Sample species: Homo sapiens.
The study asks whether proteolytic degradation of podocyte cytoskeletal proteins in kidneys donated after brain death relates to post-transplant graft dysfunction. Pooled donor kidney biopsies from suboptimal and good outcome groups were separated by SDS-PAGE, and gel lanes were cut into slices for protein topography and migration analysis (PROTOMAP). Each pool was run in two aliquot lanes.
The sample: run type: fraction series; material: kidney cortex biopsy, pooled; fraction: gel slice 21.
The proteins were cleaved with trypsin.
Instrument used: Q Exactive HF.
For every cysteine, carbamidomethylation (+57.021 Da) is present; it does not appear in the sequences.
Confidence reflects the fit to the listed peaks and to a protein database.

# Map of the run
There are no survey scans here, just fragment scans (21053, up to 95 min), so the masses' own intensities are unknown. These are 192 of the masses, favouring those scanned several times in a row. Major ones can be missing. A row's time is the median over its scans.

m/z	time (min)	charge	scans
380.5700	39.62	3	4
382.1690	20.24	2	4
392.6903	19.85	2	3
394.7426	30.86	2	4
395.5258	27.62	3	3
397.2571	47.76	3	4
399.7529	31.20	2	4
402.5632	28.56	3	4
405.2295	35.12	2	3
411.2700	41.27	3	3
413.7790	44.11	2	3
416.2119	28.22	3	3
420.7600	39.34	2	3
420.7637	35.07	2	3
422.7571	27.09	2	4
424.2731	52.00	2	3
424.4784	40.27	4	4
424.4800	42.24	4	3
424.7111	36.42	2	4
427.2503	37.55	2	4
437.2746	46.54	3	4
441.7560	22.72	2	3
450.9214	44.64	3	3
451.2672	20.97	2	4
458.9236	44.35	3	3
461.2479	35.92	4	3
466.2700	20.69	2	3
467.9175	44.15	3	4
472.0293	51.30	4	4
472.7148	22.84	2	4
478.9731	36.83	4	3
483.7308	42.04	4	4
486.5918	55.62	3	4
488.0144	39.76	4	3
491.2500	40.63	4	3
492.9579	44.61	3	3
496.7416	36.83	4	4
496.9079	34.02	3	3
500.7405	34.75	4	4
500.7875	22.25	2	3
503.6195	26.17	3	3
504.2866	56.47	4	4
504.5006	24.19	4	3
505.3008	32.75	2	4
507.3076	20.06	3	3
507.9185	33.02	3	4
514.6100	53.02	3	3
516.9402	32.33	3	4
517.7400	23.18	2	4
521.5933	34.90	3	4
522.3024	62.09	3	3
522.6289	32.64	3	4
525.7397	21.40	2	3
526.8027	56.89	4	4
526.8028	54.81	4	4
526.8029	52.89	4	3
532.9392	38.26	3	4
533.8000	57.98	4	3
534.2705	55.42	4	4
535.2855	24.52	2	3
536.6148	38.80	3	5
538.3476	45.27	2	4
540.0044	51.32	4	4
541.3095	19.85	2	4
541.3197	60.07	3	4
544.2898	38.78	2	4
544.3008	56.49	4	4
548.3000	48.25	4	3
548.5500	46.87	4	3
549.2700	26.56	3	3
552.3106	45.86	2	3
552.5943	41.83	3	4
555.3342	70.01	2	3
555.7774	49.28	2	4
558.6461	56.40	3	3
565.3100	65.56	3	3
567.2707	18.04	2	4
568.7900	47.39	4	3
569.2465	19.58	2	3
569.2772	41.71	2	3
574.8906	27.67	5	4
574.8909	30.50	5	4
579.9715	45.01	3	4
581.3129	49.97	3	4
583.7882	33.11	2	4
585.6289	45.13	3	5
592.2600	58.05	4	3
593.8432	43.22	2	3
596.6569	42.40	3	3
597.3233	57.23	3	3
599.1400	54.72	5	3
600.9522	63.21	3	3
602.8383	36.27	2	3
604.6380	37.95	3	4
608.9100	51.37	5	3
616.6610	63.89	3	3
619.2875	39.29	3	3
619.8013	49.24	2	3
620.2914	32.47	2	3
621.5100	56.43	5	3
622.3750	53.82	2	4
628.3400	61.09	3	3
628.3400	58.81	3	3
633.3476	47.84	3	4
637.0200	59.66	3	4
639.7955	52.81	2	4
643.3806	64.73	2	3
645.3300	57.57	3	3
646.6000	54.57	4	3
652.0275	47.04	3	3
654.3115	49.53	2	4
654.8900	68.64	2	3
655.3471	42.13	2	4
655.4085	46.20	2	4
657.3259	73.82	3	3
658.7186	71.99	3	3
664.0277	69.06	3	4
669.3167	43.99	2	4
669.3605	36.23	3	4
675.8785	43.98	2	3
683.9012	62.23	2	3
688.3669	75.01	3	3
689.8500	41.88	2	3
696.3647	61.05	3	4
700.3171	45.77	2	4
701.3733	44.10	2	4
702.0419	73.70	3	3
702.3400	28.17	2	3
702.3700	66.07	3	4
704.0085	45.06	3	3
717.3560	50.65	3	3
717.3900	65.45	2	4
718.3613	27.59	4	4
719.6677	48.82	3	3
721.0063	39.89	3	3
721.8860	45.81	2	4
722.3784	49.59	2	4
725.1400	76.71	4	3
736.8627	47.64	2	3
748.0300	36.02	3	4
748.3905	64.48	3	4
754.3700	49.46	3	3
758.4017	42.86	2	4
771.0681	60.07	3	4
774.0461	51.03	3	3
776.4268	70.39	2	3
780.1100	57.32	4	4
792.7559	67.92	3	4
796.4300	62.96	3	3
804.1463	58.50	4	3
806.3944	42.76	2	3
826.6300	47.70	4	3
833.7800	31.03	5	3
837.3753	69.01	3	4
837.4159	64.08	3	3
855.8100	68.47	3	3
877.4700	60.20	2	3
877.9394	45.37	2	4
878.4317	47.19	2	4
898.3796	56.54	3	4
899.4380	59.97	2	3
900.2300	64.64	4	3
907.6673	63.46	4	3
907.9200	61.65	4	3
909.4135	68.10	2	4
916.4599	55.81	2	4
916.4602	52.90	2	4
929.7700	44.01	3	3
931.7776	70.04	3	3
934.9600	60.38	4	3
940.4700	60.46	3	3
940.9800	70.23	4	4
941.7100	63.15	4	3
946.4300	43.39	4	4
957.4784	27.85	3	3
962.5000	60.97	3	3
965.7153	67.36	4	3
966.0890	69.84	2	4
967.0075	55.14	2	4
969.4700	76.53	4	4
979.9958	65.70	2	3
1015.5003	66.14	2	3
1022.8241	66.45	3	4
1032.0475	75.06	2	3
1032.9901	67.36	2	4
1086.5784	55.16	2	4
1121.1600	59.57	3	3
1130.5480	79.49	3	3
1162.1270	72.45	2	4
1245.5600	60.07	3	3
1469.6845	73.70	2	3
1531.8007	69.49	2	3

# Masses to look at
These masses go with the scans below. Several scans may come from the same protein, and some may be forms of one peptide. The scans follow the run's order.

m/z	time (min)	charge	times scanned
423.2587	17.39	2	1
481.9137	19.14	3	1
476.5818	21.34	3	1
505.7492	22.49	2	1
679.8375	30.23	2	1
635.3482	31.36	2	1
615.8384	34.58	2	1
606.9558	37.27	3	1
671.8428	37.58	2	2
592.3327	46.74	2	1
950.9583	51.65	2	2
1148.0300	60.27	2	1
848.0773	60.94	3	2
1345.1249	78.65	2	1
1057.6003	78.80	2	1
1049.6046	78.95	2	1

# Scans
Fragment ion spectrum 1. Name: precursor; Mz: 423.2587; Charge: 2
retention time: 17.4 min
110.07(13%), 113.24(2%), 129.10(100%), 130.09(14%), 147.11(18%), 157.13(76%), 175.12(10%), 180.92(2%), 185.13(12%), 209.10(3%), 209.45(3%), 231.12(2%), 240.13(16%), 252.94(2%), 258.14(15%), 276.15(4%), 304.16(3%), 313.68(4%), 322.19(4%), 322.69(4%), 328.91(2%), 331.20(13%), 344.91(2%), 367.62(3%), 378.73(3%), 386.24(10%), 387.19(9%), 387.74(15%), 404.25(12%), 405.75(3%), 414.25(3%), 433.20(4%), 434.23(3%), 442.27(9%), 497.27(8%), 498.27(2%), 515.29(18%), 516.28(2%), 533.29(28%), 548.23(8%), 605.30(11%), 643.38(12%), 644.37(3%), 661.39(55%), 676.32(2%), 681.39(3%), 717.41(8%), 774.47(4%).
Rank 1: ALKEKEK
Estimated probability: 99%
Not ruled out: none found
Identified fragments:
  147.11 y1
  276.15 y2
  404.25 y3
  533.29 y4
  661.39 y5
  331.20 y5^2
  774.47 y6
  387.74 y6^2
  185.13 b2
  442.27 b4
  129.10 y1-18
  130.09 y1-17
  258.14 y2-18
  386.24 y3-18
  515.29 y4-18
  643.38 y5-18
  644.37 y5-17
  322.19 y5-18^2
  322.69 y5-17^2
  378.73 y6-18^2
  681.39 b6-18
  157.13 a2
  414.25 precursor-18^2
  387.19 int EKE

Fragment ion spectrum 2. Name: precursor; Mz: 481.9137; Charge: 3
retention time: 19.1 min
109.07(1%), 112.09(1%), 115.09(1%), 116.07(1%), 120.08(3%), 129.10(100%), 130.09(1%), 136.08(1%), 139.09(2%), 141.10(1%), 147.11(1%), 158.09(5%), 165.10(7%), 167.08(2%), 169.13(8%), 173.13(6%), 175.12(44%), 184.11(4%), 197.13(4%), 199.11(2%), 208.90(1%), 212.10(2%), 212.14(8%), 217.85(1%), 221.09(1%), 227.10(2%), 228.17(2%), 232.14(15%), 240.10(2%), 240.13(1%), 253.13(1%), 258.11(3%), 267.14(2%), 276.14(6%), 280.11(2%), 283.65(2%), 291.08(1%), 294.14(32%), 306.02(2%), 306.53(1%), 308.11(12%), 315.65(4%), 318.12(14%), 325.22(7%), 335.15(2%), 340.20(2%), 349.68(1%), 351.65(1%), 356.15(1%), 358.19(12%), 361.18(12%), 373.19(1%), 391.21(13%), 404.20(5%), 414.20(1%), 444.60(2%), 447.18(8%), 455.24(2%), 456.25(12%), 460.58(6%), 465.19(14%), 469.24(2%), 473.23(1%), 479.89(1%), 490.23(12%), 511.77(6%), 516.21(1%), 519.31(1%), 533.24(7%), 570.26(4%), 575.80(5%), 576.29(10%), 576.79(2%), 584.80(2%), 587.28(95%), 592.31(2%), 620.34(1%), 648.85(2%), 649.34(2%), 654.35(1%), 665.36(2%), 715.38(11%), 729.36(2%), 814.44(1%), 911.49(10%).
Rank 1: M[+15.9949]KQEPVKPEEGR
Estimated probability: 99%
Not ruled out: none found
Identified fragments:
  175.12 y1
  232.14 y2
  361.18 y3
  490.23 y4
  587.28 y5
  294.14 y5^2
  715.38 y6
  358.19 y6^2
  814.44 y7
  911.49 y8
  456.25 y8^2
  584.80 y10^2
  648.85 y11^2
  276.14 b2
  404.20 b3
  533.24 b4
  315.65 b5^2
  729.36 b6
  158.09 y1-17
  570.26 y5-17
  349.68 y6-17^2
  511.77 y9-18^2
  575.80 y10-18^2
  576.29 y10-17^2
  212.14 b2-64
  340.20 b3-64
  516.21 b4-17
  665.36 b6-64
  469.24 b8-17^2
  460.58 precursor-64^3
  169.13 int PV-28
  197.13 int PV
  199.11 int EP-28
  227.10 int EP
  228.17 int VK
  240.10 int QE-18
  258.11 int QE
  325.22 int PVK
  356.15 int PEE
  112.09 imm. R-17

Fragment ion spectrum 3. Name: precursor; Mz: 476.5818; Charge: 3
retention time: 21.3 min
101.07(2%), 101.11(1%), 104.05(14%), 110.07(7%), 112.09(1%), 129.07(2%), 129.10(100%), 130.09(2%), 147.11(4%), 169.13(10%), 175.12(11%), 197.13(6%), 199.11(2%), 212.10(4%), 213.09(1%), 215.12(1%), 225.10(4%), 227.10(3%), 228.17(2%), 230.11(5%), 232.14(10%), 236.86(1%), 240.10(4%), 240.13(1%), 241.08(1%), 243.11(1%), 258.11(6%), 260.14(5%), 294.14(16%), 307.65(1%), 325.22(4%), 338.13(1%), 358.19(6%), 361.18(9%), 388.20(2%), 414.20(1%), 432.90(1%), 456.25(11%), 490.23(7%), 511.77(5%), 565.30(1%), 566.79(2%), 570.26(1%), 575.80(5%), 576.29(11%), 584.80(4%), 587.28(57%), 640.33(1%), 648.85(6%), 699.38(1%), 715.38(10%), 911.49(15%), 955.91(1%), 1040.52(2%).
Relative to scan 2, this peptide measures about 16.00 Da lighter. Shared peaks include scan 2's y5, y5^2, y6, y6^2, y8, y8^2, y10^2 and y11^2. Shifted by that mass, divided by the ion's charge: that scan's b2 to 260.14, b3 to 388.20, b5^2 to 307.65.
Rank 1: MKQEPVKPEEGR
Estimated probability: 99%
Not ruled out: none found
Identified fragments:
  175.12 y1
  232.14 y2
  361.18 y3
  490.23 y4
  587.28 y5
  294.14 y5^2
  715.38 y6
  358.19 y6^2
  911.49 y8
  456.25 y8^2
  584.80 y10^2
  648.85 y11^2
  432.90 y11^3
  260.14 b2
  388.20 b3
  307.65 b5^2
  570.26 y5-17
  511.77 y9-18^2
  575.80 y10-18^2
  576.29 y10-17^2
  640.33 y11-17^2
  243.11 b2-17
  169.13 int PV-28
  197.13 int PV
  199.11 int EP-28
  227.10 int EP
  228.17 int VK
  230.11 int QE-28
  240.10 int QE-18
  258.11 int QE
  325.22 int PVK
  101.07 imm. Q
  101.11 imm. K
  104.05 imm. M
  112.09 imm. R-17

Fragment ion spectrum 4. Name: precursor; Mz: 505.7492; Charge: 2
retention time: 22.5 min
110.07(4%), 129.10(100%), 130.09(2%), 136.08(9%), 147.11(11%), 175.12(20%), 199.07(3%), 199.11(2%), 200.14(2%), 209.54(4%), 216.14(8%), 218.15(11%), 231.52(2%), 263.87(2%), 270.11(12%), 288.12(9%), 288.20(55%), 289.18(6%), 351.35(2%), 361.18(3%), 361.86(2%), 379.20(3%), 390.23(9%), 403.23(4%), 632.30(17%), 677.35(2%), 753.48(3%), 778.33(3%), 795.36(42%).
Rank 1: SKYNDDIR
Estimated probability: 99%
Not ruled out: none found
Identified fragments:
  175.12 y1
  288.20 y2
  403.23 y3
  632.30 y5
  795.36 y6
  216.14 b2
  379.20 b3
  778.33 y6-17
  199.11 b2-17
  361.18 b3-18
  136.08 imm. Y

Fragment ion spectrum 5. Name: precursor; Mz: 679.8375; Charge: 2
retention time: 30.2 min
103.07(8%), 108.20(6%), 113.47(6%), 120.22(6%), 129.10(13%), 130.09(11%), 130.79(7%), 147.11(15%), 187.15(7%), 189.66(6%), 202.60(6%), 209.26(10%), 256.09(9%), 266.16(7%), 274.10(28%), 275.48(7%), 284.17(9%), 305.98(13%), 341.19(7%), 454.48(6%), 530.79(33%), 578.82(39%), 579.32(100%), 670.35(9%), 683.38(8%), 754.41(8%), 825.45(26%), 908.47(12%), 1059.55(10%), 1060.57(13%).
Rank 1: GDTLM[+15.9949]AATLGQHK
Estimated probability: 99%
Not ruled out: none found
Identified fragments:
  147.11 y1
  284.17 y2
  683.38 y6
  754.41 y7
  825.45 y8
  274.10 b3
  129.10 y1-18
  130.09 y1-17
  266.16 y2-18
  256.09 b3-18

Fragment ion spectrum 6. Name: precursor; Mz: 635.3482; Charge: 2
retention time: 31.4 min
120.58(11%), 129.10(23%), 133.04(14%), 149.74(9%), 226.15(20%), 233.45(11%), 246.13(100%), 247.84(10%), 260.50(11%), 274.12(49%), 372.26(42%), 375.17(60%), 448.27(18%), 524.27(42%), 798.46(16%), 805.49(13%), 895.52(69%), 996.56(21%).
Rank 1: CLTPPESIPKK
Estimated probability: 90%
Not ruled out: none found
Identified fragments:
  372.26 y3
  798.46 y7
  895.52 y8
  448.27 y8^2
  996.56 y9
  274.12 b2
  375.17 b3
  129.10 y1-18
  133.04 a1
  246.13 a2
  226.15 int PK
  524.27 int PPESI

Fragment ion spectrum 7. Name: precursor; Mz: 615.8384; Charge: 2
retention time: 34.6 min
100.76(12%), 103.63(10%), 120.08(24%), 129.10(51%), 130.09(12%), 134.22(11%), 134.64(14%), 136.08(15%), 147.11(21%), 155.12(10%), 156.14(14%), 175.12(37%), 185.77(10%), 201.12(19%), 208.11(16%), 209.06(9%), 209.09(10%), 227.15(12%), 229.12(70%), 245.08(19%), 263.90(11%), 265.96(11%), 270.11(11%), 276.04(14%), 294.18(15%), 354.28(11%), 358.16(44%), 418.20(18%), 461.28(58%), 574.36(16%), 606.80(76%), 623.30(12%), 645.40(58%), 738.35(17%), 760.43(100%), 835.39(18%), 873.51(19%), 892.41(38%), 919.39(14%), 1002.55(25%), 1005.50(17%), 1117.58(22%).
Rank 1: IDEIDAIGTKR
Estimated probability: 50%
Not ruled out: IDELDAIGTKR, probability 50%
The I/L forms fit the peaks equally well.
Identified fragments (top candidate):
  175.12 y1
  461.28 y4
  574.36 y5
  645.40 y6
  760.43 y7
  873.51 y8
  1002.55 y9
  1117.58 y10
  229.12 b2
  358.16 b3
  201.12 a2
  245.08 int DE

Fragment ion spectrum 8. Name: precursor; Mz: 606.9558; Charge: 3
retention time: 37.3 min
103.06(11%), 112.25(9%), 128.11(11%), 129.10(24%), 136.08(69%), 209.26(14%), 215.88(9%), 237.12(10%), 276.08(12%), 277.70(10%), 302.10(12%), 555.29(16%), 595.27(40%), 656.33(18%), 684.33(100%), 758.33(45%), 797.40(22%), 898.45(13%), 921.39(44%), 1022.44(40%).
Rank 1: [+42.0106]-LRENELTYYCCKK
Estimated probability: 85%
Not ruled out: none found
Identified fragments:
  595.27 y4
  758.33 y5
  921.39 y6
  1022.44 y7
  555.29 b4
  684.33 b5
  797.40 b6
  898.45 b7
  129.10 y1-18
  128.11 a1
  136.08 imm. Y

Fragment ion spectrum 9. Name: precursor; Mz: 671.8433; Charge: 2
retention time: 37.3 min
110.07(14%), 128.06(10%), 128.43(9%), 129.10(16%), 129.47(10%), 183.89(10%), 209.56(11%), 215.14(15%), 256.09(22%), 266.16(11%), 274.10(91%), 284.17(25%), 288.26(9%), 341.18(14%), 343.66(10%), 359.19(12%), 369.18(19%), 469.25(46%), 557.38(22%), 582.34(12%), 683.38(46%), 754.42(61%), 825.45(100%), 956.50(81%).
Relative to scan 5, the neutral mass is about 15.99 Da lighter. The peaks in common include scan 5's b3, y2, y6, y7 and y8.
Rank 1: GDTLMAATLGQHK
Estimated probability: 99%
Not ruled out: none found
Identified fragments:
  284.17 y2
  469.25 y4
  582.34 y5
  683.38 y6
  754.42 y7
  825.45 y8
  956.50 y9
  274.10 b3
  129.10 y1-18
  256.09 b3-18
  369.18 b4-18
  215.14 int TL
  110.07 imm. H

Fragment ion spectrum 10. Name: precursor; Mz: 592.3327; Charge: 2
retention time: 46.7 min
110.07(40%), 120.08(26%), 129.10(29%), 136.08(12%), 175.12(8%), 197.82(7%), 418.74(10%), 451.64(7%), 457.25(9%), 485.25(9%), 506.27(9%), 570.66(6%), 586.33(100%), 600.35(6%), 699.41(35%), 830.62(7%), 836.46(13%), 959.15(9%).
Rank 1: RTGSLALFYR
Estimated probability: 90%
Not ruled out: none found
Identified fragments:
  175.12 y1
  485.25 y3
  586.33 b6
  699.41 b7
  120.08 imm. F
  136.08 imm. Y

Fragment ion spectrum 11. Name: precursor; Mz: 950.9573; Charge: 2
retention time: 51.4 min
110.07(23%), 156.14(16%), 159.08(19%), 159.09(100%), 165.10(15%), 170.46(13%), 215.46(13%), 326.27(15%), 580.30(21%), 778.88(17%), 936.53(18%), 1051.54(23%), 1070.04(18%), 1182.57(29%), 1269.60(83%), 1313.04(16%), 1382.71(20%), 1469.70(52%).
Rank 1: ASWSSLSMDEKVELYR
Estimated probability: 99%
Not ruled out: none found
Identified fragments:
  580.30 y4
  936.53 y7
  1051.54 y8
  1182.57 y9
  1269.60 y10
  1382.71 y11
  1469.70 y12
  778.88 y13^2
  159.08 b2
  159.09 imm. W

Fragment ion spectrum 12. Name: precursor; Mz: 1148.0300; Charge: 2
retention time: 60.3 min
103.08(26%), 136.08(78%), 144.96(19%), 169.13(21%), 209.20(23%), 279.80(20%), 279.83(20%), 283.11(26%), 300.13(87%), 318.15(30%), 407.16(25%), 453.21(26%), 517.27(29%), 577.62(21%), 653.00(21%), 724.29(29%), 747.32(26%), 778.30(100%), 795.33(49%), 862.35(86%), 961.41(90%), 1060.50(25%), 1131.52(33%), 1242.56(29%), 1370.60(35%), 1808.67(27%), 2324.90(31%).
Rank 1: [+42.0106]-QFYDQALQQAVVDDDANNAK
Estimated probability: 35%
Not ruled out: none found
Identified fragments:
  517.27 y5
  747.32 y7
  862.35 y8
  961.41 y9
  1060.50 y10
  1131.52 y11
  318.15 b2
  724.29 b5
  795.33 b6
  1242.56 y12-17
  1370.60 y13-17
  300.13 b2-18
  778.30 b6-17
  453.21 a3
  407.16 int YDQ
  136.08 imm. Y

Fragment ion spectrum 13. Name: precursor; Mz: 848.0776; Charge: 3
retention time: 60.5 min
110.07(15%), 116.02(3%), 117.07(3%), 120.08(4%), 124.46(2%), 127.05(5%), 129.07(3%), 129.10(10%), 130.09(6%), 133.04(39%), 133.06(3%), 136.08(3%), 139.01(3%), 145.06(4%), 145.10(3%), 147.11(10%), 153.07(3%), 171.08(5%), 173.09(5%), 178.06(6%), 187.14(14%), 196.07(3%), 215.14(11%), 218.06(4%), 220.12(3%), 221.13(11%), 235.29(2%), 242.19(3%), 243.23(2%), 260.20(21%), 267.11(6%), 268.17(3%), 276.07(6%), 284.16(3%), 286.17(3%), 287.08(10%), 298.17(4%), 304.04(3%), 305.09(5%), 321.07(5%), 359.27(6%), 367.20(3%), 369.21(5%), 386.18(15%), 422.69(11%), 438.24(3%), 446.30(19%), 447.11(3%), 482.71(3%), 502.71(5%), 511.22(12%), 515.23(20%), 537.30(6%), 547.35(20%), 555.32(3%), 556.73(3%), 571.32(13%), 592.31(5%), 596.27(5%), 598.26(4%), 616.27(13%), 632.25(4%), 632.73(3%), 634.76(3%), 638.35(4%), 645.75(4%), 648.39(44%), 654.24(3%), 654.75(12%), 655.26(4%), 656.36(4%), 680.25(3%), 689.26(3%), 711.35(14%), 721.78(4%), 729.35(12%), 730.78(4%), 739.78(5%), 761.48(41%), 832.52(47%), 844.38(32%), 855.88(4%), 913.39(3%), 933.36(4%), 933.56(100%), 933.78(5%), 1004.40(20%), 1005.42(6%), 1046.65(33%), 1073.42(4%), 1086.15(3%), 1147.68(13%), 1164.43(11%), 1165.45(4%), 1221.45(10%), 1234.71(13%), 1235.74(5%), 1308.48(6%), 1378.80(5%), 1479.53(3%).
Rank 1: TFHETLDCCGSSTLTALTTSVLK
Estimated probability: 99%
Not ruled out: none found
Identified fragments:
  147.11 y1
  260.20 y2
  359.27 y3
  446.30 y4
  547.35 y5
  648.39 y6
  761.48 y7
  832.52 y8
  933.56 y9
  1046.65 y10
  1147.68 y11
  1234.71 y12
  1378.80 y14
  386.18 b3
  515.23 b4
  616.27 b5
  729.35 b6
  844.38 b7
  422.69 b7^2
  1004.40 b8
  502.71 b8^2
  1164.43 b9
  1221.45 b10
  1308.48 b11
  654.75 b11^2
  855.88 b15^2
  129.10 y1-18
  130.09 y1-17
  242.19 y2-18
  215.14 y4-17^2
  598.26 b5-18
  711.35 b6-18
  645.75 b11-18^2
  689.26 b12-18^2
  739.78 b13-18^2
  221.13 a2
  117.07 int GS-28
  127.05 int GS-18
  145.06 int GS
  145.10 int TA-28
  173.09 int TA
  218.06 int CG
  267.11 int HE
  276.07 int DC
  287.08 int CGS-18
  305.09 int CGS
  321.07 int CC
  110.07 imm. H
  120.08 imm. F
  133.04 imm. C(cam)

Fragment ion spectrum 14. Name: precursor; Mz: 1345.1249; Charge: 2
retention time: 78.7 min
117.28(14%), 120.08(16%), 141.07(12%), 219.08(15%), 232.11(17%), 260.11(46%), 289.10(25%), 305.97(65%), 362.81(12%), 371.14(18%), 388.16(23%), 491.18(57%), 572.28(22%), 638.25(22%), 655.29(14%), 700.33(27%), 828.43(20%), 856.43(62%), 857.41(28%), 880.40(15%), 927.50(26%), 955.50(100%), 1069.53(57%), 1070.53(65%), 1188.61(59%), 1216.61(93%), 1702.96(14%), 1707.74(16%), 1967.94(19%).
Rank 1: RDTAQQGVVNFPYDDFIQCVMSV
Estimated probability: 90%
Not ruled out: none found
Identified fragments:
  572.28 b5
  700.33 b6
  856.43 b8
  955.50 b9
  1069.53 b10
  1216.61 b11
  828.43 a8
  927.50 a9
  1188.61 a11
  388.16 int QCV
  491.18 int PYDD
  120.08 imm. F
  1070.53 b10+i

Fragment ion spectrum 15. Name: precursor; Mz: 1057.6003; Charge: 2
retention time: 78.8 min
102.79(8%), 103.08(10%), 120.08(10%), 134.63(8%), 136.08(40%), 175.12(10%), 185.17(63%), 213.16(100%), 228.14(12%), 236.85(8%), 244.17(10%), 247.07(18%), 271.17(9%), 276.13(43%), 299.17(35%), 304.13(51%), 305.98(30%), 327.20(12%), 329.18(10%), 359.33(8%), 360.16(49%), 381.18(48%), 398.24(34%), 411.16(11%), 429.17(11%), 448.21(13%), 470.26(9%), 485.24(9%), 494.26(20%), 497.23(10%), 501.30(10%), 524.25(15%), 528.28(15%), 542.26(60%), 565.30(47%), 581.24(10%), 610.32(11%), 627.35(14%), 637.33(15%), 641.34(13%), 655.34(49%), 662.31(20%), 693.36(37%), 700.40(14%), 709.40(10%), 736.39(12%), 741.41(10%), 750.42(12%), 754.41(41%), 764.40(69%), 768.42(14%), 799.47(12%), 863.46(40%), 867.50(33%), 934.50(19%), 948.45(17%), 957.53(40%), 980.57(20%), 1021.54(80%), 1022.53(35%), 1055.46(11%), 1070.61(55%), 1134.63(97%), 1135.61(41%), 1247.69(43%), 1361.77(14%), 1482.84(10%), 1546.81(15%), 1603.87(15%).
Rank 1: LVIGGAGGELIISAVAQAIM[+15.9949]SK
Estimated probability: 99%
Not ruled out: none found
Identified fragments:
  381.18 y3
  494.26 y4
  565.30 y5
  693.36 y6
  764.40 y7
  863.46 y8
  934.50 y9
  1021.54 y10
  1134.63 y11
  1247.69 y12
  1603.87 y16
  213.16 b2
  754.41 b9
  867.50 b10
  980.57 b11
  501.30 y5-64
  700.40 y7-64
  799.47 y8-64
  957.53 y10-64
  1070.61 y11-64
  1482.84 y15-64
  736.39 b9-18
  185.17 a2
  228.14 int IGG
  299.17 int VAQ
  327.20 int VIGG
  329.18 int SAVA

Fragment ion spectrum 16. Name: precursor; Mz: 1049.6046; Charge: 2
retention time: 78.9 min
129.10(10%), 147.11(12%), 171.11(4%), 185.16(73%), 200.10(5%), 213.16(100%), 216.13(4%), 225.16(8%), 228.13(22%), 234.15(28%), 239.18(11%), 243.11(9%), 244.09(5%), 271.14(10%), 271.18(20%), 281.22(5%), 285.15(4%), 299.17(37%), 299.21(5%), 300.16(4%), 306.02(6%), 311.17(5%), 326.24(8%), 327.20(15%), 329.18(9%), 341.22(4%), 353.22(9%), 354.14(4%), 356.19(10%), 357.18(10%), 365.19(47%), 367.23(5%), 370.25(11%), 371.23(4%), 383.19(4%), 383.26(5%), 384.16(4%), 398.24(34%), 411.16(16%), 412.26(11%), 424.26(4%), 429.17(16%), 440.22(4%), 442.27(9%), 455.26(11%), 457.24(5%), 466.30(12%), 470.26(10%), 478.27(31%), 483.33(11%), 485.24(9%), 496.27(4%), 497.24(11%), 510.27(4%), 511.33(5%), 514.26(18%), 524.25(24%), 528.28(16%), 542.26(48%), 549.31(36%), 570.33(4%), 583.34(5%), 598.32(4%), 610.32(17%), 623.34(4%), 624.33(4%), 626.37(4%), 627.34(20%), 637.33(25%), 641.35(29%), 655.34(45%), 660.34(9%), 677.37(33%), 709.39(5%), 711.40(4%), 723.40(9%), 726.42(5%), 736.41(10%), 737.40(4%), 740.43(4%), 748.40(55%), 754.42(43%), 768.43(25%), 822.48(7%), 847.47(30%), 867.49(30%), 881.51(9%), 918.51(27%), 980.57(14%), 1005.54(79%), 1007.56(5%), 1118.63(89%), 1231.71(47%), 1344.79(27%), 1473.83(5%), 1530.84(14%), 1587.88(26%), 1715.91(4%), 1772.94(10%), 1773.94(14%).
Relative to scan 15, this peptide measures about 15.99 Da lighter. Recurring here: that scan's b2, b9, b10 and b11. Shifted by that mass: that scan's y3 to 365.19, y4 to 478.27, y5 to 549.31, y6 to 677.37, y7 to 748.40.
Rank 1: LVIGGAGGELIISAVAQAIMSK
Estimated probability: 99%
Not ruled out: none found
Identified fragments:
  147.11 y1
  234.15 y2
  365.19 y3
  478.27 y4
  549.31 y5
  677.37 y6
  748.40 y7
  847.47 y8
  918.51 y9
  1005.54 y10
  1118.63 y11
  1231.71 y12
  1344.79 y13
  1473.83 y14
  1587.88 y16
  1772.94 y19
  213.16 b2
  326.24 b3
  383.26 b4
  511.33 b6
  754.42 b9
  867.49 b10
  980.57 b11
  129.10 y1-18
  216.13 y2-18
  660.34 y6-17
  736.41 b9-18
  185.16 a2
  483.33 a6
  726.42 a9
  171.11 int IG
  200.10 int AQ
  228.13 int IGG
  243.11 int GGAG
  244.09 int GGE
  271.14 int AQA
  299.17 int VAQ
  327.20 int VIGG
  329.18 int SAVA
  357.18 int GGEL
  1773.94 y19+i

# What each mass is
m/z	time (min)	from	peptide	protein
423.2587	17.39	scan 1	ALKEKEK	COX4I1 (or a close relative)
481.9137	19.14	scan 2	M[+15.9949]KQEPVKPEEGR	RHOA
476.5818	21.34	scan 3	MKQEPVKPEEGR	RHOA
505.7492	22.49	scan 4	SKYNDDIR	FIS1
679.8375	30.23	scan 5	GDTLM[+15.9949]AATLGQHK	GALNS
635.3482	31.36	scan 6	CLTPPESIPKK	GALNS
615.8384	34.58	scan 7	IDEIDAIGTKR (I or L uncertain)	PSMC1 (or a close relative)
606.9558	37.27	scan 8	[+42.0106]-LRENELTYYCCKK	CD59
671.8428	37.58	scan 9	GDTLMAATLGQHK	GALNS
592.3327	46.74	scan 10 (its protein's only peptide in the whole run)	RTGSLALFYR	RBL1 (rests on one peptide)
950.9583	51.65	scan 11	ASWSSLSMDEKVELYR	COX4I1
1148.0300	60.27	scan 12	[+42.0106]-QFYDQALQQAVVDDDANNAK (only a guess)	CD81, if the peptide is right
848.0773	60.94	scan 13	TFHETLDCCGSSTLTALTTSVLK	CD81
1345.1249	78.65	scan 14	RDTAQQGVVNFPYDDFIQCVMSV	SRI
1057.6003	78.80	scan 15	LVIGGAGGELIISAVAQAIM[+15.9949]SK	GGT5
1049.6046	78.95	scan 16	LVIGGAGGELIISAVAQAIMSK	GGT5

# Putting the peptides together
- Scans 1 and 11: 2 peptides of Cytochrome c oxidase subunit 4 isoform 1, mitochondrial (COX4I1, P13073). These scans cover residues 61-83 of its 169 residues. 1 of the peptides could also come from a close relative.
- Scans 5, 6 and 9: 2 peptides of N-acetylgalactosamine-6-sulfatase (GALNS, P34059). These scans cover residues 387-399 and 507-517 of its 522 residues.